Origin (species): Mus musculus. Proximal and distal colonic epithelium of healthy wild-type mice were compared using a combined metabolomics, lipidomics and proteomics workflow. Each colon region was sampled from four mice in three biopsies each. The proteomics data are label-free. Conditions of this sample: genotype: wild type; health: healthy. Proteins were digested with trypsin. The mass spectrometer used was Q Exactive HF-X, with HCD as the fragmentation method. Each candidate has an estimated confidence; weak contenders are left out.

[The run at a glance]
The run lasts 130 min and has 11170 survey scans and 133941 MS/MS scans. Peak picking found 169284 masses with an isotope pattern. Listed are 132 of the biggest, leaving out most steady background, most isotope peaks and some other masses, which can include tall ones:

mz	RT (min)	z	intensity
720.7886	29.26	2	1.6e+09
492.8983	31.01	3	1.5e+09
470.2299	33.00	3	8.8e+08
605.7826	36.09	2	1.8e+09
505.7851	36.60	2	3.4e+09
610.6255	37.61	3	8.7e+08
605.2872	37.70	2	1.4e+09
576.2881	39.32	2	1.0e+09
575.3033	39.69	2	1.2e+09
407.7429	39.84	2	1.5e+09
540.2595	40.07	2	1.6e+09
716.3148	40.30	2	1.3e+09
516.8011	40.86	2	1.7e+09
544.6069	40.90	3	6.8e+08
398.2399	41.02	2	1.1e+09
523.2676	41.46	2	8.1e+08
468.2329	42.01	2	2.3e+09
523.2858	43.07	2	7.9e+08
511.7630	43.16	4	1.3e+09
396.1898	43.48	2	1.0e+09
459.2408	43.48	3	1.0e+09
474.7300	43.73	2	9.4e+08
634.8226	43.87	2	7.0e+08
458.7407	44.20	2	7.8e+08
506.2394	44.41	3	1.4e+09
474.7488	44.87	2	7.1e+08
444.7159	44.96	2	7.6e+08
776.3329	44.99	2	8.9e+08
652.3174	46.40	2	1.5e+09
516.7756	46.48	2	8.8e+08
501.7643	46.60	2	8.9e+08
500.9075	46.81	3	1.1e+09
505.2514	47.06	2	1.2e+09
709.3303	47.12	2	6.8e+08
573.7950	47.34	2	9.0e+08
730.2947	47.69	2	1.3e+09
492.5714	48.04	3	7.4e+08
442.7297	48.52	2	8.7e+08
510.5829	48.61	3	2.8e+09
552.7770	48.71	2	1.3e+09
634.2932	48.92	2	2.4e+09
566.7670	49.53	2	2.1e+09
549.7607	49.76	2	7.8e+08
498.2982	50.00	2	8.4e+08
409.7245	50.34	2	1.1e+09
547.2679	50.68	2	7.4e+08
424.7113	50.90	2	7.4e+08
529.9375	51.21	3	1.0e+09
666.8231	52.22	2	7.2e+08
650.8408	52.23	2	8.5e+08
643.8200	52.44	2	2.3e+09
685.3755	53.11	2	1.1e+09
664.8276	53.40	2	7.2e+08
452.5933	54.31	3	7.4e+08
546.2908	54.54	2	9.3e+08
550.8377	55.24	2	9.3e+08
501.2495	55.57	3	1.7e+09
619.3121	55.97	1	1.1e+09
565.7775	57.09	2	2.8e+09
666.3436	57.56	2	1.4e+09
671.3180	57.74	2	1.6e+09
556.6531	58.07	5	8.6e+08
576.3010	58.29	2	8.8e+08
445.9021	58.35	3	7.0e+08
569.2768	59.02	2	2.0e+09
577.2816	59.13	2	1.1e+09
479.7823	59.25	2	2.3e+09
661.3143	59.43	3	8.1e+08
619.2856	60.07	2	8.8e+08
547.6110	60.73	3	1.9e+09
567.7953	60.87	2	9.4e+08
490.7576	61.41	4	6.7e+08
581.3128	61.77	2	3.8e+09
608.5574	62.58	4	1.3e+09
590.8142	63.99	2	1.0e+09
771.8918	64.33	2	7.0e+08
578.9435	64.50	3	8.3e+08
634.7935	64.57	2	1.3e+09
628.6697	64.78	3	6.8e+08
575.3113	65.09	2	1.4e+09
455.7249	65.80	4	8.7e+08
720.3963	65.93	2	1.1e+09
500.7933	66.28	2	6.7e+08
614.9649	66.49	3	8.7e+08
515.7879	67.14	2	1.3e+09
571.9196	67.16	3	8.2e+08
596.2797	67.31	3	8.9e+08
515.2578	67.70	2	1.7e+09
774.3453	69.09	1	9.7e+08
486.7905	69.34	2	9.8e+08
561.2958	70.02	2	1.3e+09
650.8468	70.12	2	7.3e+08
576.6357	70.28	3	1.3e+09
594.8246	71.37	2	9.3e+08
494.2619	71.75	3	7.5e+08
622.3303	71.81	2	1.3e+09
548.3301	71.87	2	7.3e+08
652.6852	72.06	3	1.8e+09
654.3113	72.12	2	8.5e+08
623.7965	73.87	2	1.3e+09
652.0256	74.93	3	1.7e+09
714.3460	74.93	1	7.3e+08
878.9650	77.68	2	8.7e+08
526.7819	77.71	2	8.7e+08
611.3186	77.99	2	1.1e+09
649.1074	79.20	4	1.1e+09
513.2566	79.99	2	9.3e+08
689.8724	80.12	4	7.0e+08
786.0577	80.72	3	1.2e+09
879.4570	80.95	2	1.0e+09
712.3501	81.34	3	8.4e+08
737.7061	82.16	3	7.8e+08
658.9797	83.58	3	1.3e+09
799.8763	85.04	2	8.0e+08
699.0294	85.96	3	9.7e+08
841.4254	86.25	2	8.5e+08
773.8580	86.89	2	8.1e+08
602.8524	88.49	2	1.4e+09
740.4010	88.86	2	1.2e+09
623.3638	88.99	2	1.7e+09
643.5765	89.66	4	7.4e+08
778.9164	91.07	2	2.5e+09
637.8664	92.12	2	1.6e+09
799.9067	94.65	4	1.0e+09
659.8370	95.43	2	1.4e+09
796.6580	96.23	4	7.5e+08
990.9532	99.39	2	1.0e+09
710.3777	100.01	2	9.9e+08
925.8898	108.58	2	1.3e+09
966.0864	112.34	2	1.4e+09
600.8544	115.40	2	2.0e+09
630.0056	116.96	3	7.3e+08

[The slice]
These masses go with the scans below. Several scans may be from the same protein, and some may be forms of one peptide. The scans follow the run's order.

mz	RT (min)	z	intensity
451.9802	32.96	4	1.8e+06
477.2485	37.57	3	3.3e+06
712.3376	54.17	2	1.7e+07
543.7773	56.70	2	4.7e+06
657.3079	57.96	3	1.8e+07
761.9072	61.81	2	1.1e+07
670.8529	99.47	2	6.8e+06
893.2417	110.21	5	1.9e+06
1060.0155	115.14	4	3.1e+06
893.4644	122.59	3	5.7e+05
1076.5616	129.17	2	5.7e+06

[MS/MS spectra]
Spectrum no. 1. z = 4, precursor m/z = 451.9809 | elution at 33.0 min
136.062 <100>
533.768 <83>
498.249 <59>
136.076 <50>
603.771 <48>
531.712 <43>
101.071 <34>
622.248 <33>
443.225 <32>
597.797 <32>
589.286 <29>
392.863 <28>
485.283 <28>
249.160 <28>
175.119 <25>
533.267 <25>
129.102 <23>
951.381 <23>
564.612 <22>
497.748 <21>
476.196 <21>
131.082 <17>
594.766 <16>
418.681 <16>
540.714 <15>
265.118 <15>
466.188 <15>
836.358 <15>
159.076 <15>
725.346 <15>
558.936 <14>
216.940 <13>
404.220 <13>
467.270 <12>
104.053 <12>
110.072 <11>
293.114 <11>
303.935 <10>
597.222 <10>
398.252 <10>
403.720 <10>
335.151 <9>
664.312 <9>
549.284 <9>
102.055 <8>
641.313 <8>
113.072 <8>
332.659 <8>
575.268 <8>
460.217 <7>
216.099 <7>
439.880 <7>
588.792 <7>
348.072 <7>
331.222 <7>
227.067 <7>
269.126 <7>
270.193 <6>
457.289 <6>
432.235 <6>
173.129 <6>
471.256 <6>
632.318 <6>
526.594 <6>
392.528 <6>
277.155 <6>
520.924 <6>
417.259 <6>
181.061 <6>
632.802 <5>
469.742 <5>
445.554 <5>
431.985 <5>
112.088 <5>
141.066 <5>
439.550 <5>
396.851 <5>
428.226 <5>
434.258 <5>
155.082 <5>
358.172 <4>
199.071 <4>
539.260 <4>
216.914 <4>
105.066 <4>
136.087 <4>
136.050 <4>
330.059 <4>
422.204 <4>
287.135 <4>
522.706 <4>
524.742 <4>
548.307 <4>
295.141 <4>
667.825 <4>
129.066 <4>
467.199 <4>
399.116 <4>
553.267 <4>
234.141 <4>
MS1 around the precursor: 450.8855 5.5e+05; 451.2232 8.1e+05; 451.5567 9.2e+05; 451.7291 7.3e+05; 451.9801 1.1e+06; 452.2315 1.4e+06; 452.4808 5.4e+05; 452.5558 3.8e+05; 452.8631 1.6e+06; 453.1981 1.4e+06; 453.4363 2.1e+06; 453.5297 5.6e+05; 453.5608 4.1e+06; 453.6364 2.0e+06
Interpreted peaks:
101.07	immonium Q
102.06	immonium E
104.05	immonium M
112.09	immonium R-NH3
175.12	y1+
335.15	y2+
445.55	y10+++
466.19	y3+
471.26	b4+
526.59	y12+++
539.26	y8++
564.61	y13+++
597.22	y4+
667.83	y10++
725.35	y11++
Peptide call: INKDEKRPVQMMC[Carbamidomethyl]R, 0.90
From: Leukocyte elastase inhibitor (Serpinb9, O08797)
Likely also present: IYEDGDDDMKR [z=3] - b2+ 277.16, y4+ 549.28, y5+ 664.31, y7+ 836.36, y8+ 951.38

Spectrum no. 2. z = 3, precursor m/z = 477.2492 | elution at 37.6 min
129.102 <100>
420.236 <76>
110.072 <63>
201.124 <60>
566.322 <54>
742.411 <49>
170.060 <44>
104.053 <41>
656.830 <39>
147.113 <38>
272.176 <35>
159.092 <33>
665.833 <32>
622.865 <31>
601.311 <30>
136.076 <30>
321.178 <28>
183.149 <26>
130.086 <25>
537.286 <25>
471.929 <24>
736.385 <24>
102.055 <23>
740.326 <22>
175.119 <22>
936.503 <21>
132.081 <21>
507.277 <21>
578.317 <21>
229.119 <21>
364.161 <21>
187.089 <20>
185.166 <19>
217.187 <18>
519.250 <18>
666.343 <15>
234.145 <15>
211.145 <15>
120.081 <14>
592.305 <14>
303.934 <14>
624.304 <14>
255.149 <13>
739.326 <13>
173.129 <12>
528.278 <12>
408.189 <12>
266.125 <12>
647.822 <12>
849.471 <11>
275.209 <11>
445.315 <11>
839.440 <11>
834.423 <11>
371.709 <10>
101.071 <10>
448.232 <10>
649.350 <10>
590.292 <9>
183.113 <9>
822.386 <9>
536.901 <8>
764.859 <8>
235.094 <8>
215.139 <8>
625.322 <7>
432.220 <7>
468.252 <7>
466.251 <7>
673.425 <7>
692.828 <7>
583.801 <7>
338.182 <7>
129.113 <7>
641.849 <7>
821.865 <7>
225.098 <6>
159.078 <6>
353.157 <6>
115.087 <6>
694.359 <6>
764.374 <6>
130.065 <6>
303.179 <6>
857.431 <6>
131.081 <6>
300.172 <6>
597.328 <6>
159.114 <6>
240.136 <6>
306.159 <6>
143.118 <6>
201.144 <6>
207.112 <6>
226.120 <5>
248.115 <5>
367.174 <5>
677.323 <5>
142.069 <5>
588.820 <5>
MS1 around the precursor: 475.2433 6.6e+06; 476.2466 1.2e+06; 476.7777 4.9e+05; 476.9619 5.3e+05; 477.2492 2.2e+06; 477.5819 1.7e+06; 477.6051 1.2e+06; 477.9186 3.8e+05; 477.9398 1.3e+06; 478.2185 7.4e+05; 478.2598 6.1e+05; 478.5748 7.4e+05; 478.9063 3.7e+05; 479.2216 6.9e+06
Interpreted peaks:
102.06	immonium E
110.07	immonium H
129.10	y1-H2O+
130.09	y1-NH3+
147.11	y1+
201.12	a2+
229.12	b2+
234.15	y2+
266.13	internal GAH
321.18	y3+
338.18	internal HSL
353.16	internal GAHS
507.28	y5+
528.28	y11-H2O++
537.29	y11++
578.32	y6+
592.31	y13-H2O++
601.31	y13++
649.35	y7+
656.83	y14-H2O++
665.83	y14++
694.36	b7+
736.39	y8+
849.47	y9+
936.50	y10+
Peptide call: VEGAHSLSAASVSSK, 0.99
From: OTU domain-containing protein 4 (Otud4, B2RRE7)

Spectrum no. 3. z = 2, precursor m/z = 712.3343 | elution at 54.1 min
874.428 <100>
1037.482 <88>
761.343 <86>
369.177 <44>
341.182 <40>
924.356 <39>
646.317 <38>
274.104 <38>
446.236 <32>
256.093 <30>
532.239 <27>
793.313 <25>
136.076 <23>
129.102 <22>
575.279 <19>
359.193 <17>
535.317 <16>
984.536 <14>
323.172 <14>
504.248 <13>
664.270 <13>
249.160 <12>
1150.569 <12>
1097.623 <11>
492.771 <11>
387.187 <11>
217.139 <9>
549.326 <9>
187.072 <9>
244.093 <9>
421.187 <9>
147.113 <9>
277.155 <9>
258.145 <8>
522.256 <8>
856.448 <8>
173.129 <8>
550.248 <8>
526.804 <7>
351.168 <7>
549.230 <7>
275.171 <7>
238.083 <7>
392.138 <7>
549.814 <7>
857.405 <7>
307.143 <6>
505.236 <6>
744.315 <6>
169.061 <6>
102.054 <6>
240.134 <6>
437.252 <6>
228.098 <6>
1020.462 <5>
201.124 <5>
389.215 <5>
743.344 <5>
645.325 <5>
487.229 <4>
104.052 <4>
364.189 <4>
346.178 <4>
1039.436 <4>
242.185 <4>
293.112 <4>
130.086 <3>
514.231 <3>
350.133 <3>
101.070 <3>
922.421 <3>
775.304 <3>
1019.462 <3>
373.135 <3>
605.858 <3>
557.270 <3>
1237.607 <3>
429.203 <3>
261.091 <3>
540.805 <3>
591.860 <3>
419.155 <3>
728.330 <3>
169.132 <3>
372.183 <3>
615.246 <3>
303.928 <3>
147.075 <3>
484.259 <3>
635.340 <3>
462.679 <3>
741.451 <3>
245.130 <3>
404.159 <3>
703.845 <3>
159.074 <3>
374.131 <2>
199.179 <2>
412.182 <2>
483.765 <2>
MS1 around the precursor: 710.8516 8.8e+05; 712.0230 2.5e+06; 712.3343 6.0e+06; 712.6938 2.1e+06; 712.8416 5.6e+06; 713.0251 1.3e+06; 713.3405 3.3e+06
Interpreted peaks:
101.07	immonium Q
102.05	immonium E
129.10	y1-H2O+
130.09	y1-NH3+
147.11	y1+
159.07	a2+
169.06	b2-H2O+
187.07	b2+
256.09	b3-H2O+
258.15	y2-NH3+
274.10	b3+
275.17	y2+
359.19	a4+
369.18	b4-H2O+
387.19	b4+
1019.46	y8-H2O+
1020.46	b9+
1037.48	y8+
1150.57	y9+
1237.61	y10+
Peptide call: ADSLDEFIEEQK, 0.99
From: Centrosome and spindle pole associated protein 1 (Cspp1, B2RX88)

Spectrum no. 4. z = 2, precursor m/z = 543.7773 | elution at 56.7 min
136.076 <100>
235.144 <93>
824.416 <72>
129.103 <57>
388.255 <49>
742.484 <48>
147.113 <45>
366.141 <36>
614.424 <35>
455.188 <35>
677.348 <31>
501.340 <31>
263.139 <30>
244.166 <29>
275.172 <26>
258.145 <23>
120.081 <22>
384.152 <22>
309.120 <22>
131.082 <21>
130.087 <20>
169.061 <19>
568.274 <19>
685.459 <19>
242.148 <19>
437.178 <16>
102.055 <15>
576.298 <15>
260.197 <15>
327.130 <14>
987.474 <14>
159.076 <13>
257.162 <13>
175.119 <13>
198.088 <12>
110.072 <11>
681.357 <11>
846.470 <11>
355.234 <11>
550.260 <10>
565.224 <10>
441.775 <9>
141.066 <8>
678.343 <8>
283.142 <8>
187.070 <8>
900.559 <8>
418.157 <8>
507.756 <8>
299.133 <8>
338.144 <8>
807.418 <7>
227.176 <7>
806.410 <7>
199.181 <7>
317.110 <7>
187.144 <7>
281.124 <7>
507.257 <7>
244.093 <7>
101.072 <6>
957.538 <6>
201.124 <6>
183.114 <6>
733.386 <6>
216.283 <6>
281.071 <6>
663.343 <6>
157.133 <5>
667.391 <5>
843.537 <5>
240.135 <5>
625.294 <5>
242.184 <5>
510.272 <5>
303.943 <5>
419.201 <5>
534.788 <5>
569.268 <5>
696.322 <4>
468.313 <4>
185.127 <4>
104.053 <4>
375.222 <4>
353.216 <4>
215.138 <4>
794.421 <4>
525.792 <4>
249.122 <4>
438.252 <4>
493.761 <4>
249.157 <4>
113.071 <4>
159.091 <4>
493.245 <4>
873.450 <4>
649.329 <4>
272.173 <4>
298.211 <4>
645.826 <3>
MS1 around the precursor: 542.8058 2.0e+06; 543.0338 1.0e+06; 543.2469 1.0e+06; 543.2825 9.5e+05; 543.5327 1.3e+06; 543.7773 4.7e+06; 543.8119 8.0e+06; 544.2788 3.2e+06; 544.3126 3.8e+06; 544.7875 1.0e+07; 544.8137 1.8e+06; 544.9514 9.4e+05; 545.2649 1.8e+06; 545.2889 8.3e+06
Interpreted peaks:
120.08	immonium F
129.10	y1-H2O+
130.09	y1-NH3+
136.08	immonium Y
147.11	y1+
235.14	a2+
260.20	y2+
263.14	b2+
317.11	internal SND
375.22	y3+
418.16	internal TSND
493.25	b4-H2O+
576.30	y5+
677.35	y6+
806.41	y7-H2O+
807.42	y7-H2O+ M+1
824.42	y7+
987.47	y8+
Peptide call: VYFTSNDIK, 0.99
From: CAR-like soluble protein (Gm1123, Q1RME4)

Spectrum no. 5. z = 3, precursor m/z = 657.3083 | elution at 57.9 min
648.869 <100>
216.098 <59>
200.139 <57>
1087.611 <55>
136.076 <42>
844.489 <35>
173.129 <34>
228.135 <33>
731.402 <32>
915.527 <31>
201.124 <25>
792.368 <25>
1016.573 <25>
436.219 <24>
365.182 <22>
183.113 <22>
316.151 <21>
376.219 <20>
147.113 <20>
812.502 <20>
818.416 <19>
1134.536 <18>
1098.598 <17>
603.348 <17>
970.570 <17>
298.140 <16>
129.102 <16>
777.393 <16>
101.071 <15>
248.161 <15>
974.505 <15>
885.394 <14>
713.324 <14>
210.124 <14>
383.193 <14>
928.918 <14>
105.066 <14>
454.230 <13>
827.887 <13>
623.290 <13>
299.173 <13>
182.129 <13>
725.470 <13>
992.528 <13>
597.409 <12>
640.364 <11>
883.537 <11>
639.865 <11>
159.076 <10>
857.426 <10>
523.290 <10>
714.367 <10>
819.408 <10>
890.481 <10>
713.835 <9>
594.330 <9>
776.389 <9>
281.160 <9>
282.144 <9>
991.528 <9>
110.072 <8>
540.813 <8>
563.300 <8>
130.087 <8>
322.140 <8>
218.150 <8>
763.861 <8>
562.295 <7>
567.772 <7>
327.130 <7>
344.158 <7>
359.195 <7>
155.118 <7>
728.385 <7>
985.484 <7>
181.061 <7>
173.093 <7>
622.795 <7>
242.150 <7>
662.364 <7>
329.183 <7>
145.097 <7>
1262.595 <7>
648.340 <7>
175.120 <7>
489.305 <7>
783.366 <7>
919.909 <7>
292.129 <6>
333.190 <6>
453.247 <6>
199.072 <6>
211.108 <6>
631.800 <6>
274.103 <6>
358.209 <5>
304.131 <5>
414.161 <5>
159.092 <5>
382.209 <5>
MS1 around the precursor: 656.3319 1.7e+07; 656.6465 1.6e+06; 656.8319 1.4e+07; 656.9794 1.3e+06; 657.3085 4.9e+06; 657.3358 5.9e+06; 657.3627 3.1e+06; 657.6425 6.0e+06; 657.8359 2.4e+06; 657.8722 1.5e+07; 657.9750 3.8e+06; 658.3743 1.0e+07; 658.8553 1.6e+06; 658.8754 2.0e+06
Interpreted peaks:
101.07	immonium Q
110.07	immonium H
129.10	y1-H2O+
130.09	y1-NH3+
136.08	immonium Y
147.11	y1+
173.13	a2+
183.11	b2-H2O+
200.14	y2-H2O+
201.12	b2+
218.15	y2+
274.10	internal SDA
298.14	b3-H2O+
304.13	internal GTY-H2O
316.15	b3+
322.14	internal GTY
358.21	y4-H2O+
359.20	y4-NH3+
376.22	y4+
523.29	y5+
567.77	y11++
594.33	y6+
622.80	y12-H2O++
623.29	y12-NH3++
631.80	y12++
763.86	y14++
783.37	y15-H2O++
792.37	y15++
818.42	y8+
827.89	y16++
885.39	y17++
919.91	y18-H2O++
928.92	y18++
974.51	y10+
1134.54	y11+
1262.60	y12+
Peptide call: LSDAGTYQC[Carbamidomethyl]GVSHAFGTAK, 0.99
From: CAR-like soluble protein (Gm1123, Q1RME4)
Likely also present: QVATALQNLQTK [z=2] - b2+ 228.14, y2+ 248.16, b3+ 299.17, y4+ 489.31, y5+ 603.35, y6+ 731.40, y7+ 844.49, y8+ 915.53, y9+ 1016.57, y10+ 1087.61

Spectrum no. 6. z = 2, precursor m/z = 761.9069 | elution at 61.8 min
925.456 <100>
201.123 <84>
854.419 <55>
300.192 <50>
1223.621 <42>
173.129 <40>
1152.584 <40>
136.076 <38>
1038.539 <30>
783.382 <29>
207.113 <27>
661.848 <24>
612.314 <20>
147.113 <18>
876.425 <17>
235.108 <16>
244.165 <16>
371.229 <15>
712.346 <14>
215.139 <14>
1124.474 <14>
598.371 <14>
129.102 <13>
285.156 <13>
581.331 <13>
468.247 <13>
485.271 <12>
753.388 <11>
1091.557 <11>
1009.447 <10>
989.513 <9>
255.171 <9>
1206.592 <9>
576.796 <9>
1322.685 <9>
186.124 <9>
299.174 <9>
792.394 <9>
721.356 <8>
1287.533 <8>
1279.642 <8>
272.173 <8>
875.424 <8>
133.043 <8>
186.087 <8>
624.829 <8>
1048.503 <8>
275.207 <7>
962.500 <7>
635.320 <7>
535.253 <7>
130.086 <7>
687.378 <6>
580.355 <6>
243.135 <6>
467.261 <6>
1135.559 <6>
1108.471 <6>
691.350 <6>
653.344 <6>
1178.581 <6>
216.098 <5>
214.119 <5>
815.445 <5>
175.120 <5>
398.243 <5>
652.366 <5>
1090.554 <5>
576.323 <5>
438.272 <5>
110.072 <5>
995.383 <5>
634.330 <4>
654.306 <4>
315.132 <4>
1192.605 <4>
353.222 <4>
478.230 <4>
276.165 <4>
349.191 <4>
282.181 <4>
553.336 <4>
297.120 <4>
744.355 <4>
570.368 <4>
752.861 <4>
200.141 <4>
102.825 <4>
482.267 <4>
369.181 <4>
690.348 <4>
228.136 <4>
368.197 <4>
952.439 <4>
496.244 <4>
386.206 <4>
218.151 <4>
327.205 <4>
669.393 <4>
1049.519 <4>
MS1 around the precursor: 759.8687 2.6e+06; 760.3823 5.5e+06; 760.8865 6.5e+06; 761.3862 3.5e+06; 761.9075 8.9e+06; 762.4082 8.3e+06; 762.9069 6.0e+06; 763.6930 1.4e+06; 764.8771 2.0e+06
Interpreted peaks:
129.10	y1-H2O+
130.09	y1-NH3+
133.04	immonium C(cam)
136.08	immonium Y
147.11	y1+
173.13	a2+
186.09	internal AN
200.14	internal NL-CO
201.12	b2+
214.12	internal AAA
228.14	internal NL
275.21	y2+
282.18	b3-H2O+
285.16	internal VAN
299.17	internal ANL
300.19	b3+
327.21	internal LAAA
353.22	b4-H2O+
371.23	b4+
398.24	internal LVAN
438.27	y3+
467.26	b5-H2O+
468.25	b5-NH3+
485.27	b5+
576.80	y10++
581.33	b6-NH3+
612.31	y11++
652.37	b7-NH3+
661.85	y12++
669.39	b7+
712.35	y5+
753.39	precursor-NH3++
783.38	y6+
854.42	y7+
925.46	y8+
1038.54	y9+
1135.56	y10-NH3+
1152.58	y10+
1206.59	y11-NH3+
1223.62	y11+
1322.69	y12+
Peptide call: SLVANLAAANC[Carbamidomethyl]YKK, 0.99
From: Adenosine kinase (Adk, P55264)

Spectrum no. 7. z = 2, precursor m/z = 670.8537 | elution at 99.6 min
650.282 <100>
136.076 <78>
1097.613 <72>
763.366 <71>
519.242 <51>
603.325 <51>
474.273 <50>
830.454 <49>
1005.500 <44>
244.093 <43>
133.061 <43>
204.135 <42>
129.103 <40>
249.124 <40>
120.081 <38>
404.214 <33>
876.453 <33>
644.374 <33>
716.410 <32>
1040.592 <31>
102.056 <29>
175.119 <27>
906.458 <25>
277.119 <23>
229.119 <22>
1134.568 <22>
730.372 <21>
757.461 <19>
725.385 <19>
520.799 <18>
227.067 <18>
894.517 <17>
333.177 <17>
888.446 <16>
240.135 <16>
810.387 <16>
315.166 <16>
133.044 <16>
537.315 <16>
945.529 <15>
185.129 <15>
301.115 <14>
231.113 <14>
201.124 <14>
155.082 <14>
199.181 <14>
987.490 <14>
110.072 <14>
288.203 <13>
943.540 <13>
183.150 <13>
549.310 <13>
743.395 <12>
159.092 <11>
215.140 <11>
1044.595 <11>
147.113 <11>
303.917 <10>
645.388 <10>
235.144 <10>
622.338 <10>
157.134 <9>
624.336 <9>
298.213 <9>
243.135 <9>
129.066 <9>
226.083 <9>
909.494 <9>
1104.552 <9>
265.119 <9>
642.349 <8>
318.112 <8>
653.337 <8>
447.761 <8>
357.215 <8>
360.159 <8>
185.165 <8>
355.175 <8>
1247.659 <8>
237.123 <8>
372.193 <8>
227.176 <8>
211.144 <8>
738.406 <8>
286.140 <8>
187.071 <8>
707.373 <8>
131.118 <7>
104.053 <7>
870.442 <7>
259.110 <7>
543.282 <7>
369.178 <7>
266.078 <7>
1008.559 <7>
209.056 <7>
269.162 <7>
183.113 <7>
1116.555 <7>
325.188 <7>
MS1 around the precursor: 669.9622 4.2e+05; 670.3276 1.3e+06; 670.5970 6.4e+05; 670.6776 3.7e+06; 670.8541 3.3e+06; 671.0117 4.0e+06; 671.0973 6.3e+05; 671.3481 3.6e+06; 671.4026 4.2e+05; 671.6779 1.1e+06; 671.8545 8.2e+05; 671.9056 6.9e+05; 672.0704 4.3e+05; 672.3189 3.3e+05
Interpreted peaks:
102.06	immonium E
159.09	immonium W
175.12	y1+
226.08	b2-H2O+
227.07	b2-NH3+
244.09	b2+
288.20	y2+
301.12	b3+
325.19	internal PLN
520.80	y8++
549.31	y9++
603.33	y4+
716.41	y5+
830.45	y6+
943.54	y7+
1040.59	y8+
1097.61	y9+
Peptide call: DQGPLNIEWLR, 0.99
From: CAR-like soluble protein (Gm1123, Q1RME4)
Likely also present: EKVGEVTYVELLMDAEGK [z=3] - y1+ 147.11, y2+ 204.14, y3+ 333.18, b3+ 357.22, y4+ 404.21, y5+ 519.24, b5+ 543.28, b6+ 642.35, y6+ 650.28, b7+ 743.40, y7+ 763.37, y8+ 876.45, b8+ 906.46, y9+ 1005.50, b10+ 1134.57, b11+ 1247.66

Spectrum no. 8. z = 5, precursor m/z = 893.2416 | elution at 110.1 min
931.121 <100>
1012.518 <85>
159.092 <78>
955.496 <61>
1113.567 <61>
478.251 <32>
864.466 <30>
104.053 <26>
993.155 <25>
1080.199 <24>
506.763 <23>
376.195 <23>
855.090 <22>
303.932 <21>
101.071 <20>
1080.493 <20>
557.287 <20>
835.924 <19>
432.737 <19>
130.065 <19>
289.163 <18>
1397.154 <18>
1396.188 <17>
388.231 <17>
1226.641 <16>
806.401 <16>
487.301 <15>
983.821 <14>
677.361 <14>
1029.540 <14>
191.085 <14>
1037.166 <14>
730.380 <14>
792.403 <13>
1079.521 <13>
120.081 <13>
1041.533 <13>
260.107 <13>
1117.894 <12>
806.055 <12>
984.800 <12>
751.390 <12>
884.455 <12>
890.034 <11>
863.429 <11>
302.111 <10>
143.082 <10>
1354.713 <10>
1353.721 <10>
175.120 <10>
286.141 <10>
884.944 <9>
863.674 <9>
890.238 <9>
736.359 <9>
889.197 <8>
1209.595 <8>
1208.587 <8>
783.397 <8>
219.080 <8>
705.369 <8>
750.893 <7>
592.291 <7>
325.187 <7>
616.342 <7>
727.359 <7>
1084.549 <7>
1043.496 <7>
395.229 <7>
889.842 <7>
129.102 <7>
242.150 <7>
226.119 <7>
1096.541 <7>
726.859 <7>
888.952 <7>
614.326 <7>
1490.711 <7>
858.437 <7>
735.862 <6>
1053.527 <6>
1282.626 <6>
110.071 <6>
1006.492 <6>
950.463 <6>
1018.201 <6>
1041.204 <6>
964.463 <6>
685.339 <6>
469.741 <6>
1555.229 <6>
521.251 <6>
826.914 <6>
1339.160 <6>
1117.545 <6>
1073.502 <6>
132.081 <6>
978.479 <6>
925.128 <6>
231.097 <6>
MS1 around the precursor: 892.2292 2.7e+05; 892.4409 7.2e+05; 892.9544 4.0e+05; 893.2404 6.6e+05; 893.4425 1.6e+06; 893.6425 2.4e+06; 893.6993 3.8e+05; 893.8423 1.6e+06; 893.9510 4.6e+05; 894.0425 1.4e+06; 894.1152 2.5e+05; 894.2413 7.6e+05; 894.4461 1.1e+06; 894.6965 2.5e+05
Interpreted peaks:
101.07	immonium Q
104.05	immonium M
110.07	immonium H
120.08	immonium F
159.09	immonium W
175.12	y1+
226.12	internal PQ
231.10	internal ET
242.15	internal QL
260.11	internal MQ
289.16	y2+
302.11	internal DW
376.20	b7++
388.23	y3+
432.74	b8++
469.74	y8-NH3++
478.25	y8++
487.30	y4+
506.76	y9++
557.29	y10++
614.33	b6+
616.34	y5+
685.34	b12++
726.86	b13-H2O++
727.36	b13-NH3++
730.38	y6+
735.86	b13++
736.36	b13++ M+1
751.39	b7+
783.40	b14-H2O++
792.40	b14++
806.06	b22+++
826.91	b15-H2O++
835.92	b15++
855.09	b23+++
858.44	y7+
864.47	b8+
884.46	b16++
889.84	precursor-NH3^5
931.12	b25+++
950.46	y16++
955.50	y8+
993.16	b26+++
1006.49	b18++
1012.52	y9+
1079.52	b28+++
1096.54	y10-NH3+
1113.57	y10+
1208.59	b22++
1226.64	y11+
1339.16	y23-H2O++
1354.71	y12+
1396.19	b25++
Peptide call: ARGETVHLPC[Carbamidomethyl]TFTLSPEDHGPLFIDWMQLTGPQNEVVNR, 0.99
From: CAR-like soluble protein (Gm1123, Q1RME4)

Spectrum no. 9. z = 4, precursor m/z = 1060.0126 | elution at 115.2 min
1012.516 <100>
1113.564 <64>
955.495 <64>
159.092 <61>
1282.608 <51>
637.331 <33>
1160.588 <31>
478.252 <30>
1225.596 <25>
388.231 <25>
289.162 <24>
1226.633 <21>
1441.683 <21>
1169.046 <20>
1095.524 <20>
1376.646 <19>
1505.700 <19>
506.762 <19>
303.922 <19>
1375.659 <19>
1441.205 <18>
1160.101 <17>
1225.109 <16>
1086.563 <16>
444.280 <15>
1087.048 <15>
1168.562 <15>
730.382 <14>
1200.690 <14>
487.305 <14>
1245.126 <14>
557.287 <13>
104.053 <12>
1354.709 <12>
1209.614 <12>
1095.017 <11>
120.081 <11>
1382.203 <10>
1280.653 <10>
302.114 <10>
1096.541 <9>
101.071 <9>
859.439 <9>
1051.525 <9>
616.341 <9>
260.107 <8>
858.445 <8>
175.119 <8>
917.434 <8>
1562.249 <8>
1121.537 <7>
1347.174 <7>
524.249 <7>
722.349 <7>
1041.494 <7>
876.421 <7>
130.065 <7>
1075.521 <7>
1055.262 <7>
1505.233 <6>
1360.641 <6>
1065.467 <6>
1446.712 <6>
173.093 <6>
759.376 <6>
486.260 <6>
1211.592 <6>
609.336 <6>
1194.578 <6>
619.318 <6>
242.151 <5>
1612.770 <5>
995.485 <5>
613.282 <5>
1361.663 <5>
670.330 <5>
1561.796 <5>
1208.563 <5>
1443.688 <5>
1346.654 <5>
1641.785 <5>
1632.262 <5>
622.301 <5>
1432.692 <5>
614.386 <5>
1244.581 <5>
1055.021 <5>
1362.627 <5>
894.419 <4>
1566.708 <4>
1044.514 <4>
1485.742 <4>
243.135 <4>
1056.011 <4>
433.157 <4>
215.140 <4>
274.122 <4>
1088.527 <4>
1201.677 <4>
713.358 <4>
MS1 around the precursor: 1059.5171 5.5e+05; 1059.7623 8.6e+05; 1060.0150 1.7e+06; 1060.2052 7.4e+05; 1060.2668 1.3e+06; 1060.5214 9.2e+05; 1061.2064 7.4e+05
Interpreted peaks:
101.07	immonium Q
104.05	immonium M
120.08	immonium F
159.09	immonium W
175.12	y1+
215.14	internal TL
242.15	internal QL
260.11	internal MQ
289.16	y2+
302.11	internal DW
388.23	y3+
433.16	internal DWM
478.25	y8++
487.31	y4+
506.76	y9++
524.25	b5+
557.29	y10++
609.34	a6+
613.28	b11-H2O++
616.34	y5+
619.32	b6-H2O+
622.30	b11++
637.33	b6+
713.36	y6-NH3+
722.35	b13++
730.38	y6+
858.45	y7+
894.42	b8+
917.43	b24+++
955.50	y8+
995.49	y9-NH3+
1012.52	y9+
1041.49	b27+++
1055.02	precursor-H2O++++
1055.26	precursor-NH3++++
1095.02	b20++
1095.52	b20++ M+1
1096.54	y10-NH3+
1113.56	y10+
1168.56	b21++
1209.61	y11-NH3+
1225.11	b22++
1282.61	b23++
1354.71	y12+
1375.66	b24++
1443.69	b13+
1485.74	y13+
1632.26	b29-NH3++
Peptide call: GETVHLPC[Carbamidomethyl]TFTLSPEDHGPLFIDWMQLTGPQNEVVNR selected as M+2, 0.95
From: CAR-like soluble protein (Gm1123, Q1RME4)

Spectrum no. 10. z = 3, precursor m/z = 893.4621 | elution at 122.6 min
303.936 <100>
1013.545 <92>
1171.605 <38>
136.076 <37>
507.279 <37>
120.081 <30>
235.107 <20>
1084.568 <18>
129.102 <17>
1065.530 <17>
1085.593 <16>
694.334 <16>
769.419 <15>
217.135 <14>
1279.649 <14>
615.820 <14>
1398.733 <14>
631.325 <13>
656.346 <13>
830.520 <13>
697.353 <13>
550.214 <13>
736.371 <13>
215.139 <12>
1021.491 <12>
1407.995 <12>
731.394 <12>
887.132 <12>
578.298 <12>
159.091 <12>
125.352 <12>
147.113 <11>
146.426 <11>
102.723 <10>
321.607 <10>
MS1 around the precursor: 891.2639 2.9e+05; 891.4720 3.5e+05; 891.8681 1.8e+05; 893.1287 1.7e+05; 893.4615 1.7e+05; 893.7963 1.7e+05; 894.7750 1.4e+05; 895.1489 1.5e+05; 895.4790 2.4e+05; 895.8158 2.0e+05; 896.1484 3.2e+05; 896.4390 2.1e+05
Interpreted peaks:
120.08	immonium F
129.10	y1-H2O+
136.08	immonium Y
147.11	y1+
215.14	internal TL
235.11	b2+
507.28	y8++
631.33	b11-H2O++
656.35	y5+
697.35	b12++
769.42	y6+
887.13	precursor-H2O+++
1013.55	y8+
1065.53	b9+
1084.57	y9+
1171.61	y10+
1279.65	b11+
1398.73	y12+
Peptide call: YAAENNRVFTLNLSAPFISQFFK selected as M+1, 0.80
From: Adenosine kinase (Adk, P55264), if the peptide is right

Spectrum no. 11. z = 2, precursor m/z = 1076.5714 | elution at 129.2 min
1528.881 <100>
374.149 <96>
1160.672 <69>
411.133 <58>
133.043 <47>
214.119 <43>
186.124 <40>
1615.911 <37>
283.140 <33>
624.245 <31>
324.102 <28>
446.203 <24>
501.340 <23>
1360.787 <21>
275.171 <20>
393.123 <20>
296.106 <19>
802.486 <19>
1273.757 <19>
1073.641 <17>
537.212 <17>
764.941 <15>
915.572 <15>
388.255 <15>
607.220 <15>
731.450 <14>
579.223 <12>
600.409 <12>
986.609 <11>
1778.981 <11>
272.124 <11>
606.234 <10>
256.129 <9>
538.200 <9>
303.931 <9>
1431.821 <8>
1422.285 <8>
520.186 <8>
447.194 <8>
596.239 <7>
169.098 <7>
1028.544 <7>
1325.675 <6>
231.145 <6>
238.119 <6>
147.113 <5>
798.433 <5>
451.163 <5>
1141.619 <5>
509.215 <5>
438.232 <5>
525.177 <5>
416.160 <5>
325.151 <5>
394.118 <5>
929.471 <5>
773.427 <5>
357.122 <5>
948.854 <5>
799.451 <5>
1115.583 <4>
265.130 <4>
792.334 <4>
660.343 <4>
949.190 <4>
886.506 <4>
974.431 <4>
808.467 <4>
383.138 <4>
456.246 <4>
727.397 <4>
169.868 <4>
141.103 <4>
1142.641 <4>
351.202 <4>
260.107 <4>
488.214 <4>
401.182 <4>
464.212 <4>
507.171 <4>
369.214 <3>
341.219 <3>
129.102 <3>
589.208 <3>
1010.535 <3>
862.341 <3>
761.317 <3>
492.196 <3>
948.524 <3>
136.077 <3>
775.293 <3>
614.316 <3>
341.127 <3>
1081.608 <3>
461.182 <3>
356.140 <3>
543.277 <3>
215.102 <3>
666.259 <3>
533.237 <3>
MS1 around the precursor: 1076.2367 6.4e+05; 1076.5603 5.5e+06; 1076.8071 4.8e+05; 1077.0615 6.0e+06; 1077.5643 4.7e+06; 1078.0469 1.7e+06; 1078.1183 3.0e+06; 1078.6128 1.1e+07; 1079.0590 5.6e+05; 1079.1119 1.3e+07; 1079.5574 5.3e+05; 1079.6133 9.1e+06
Interpreted peaks:
129.10	y1-H2O+
133.04	immonium C(cam)
136.08	immonium Y
141.10	internal PA-CO
147.11	y1+
169.10	internal PA
186.12	a2+
214.12	b2+
238.12	internal SPA-H2O
256.13	internal SPA
260.11	internal VC[Carbamidomethyl]
275.17	y3+
296.11	internal C[Carbamidomethyl]Y-CO
324.10	internal C[Carbamidomethyl]Y
356.14	b3-H2O+
357.12	b3-NH3+
369.21	internal PASI
374.15	b3+
388.26	y4+
393.12	internal C[Carbamidomethyl]YS-H2O
411.13	internal C[Carbamidomethyl]YS
456.25	internal PASIS
501.34	y5+
509.22	a4+
520.19	b4-NH3+
537.21	b4+
543.28	internal PASISS
600.41	y6+
606.23	b5-H2O+
607.22	b5-NH3+
624.25	b5+
731.45	y7+
764.94	y16++
792.33	b7+
799.45	y17-H2O++
802.49	y8+
862.34	b8-NH3+
915.57	y9+
986.61	y10+
1010.54	y20-H2O++
1073.64	y11+
1160.67	y12+
1273.76	y13+
1360.79	y14+
1431.82	y15+
1528.88	y16+
1615.91	y17+
1778.98	y18+
Peptide call: NVC[Carbamidomethyl]YSPASISSALAMVLLGAK, 0.90
From: Leukocyte elastase inhibitor (Serpinb9, O08797)

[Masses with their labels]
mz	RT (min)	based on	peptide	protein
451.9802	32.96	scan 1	INKDEKRPVQMMC[Carbamidomethyl]R	Serpinb9
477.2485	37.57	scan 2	VEGAHSLSAASVSSK	Otud4
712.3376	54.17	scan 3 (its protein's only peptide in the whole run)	ADSLDEFIEEQK	Cspp1 (rests on one peptide)
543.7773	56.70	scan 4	VYFTSNDIK	CAR-like soluble protein (Q1RME4)
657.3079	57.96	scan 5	LSDAGTYQC[Carbamidomethyl]GVSHAFGTAK	CAR-like soluble protein (Q1RME4)
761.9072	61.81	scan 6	SLVANLAAANC[Carbamidomethyl]YKK	Adk
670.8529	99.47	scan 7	DQGPLNIEWLR	CAR-like soluble protein (Q1RME4)
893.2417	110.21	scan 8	ARGETVHLPC[Carbamidomethyl]TFTLSPEDHGPLFIDWMQLTGPQNEVVNR	CAR-like soluble protein (Q1RME4)
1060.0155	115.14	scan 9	GETVHLPC[Carbamidomethyl]TFTLSPEDHGPLFIDWMQLTGPQNEVVNR selected as M+2	CAR-like soluble protein (Q1RME4)
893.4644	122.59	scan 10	YAAENNRVFTLNLSAPFISQFFK selected as M+1 (uncertain)	Adk, if the peptide is right
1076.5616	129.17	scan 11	NVC[Carbamidomethyl]YSPASISSALAMVLLGAK	Serpinb9

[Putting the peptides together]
- Scans 1 and 11: 2 peptides of Leukocyte elastase inhibitor (Serpinb9, O08797). These scans cover residues 27-47 and 187-200 of its 374 residues.
- Scans 4, 5, 7, 8 and 9: 5 peptides of CAR-like soluble protein (Gm1123, Q1RME4). These scans cover residues 174-184, 217-225, 282-320 and 363-381 of its 390 residues.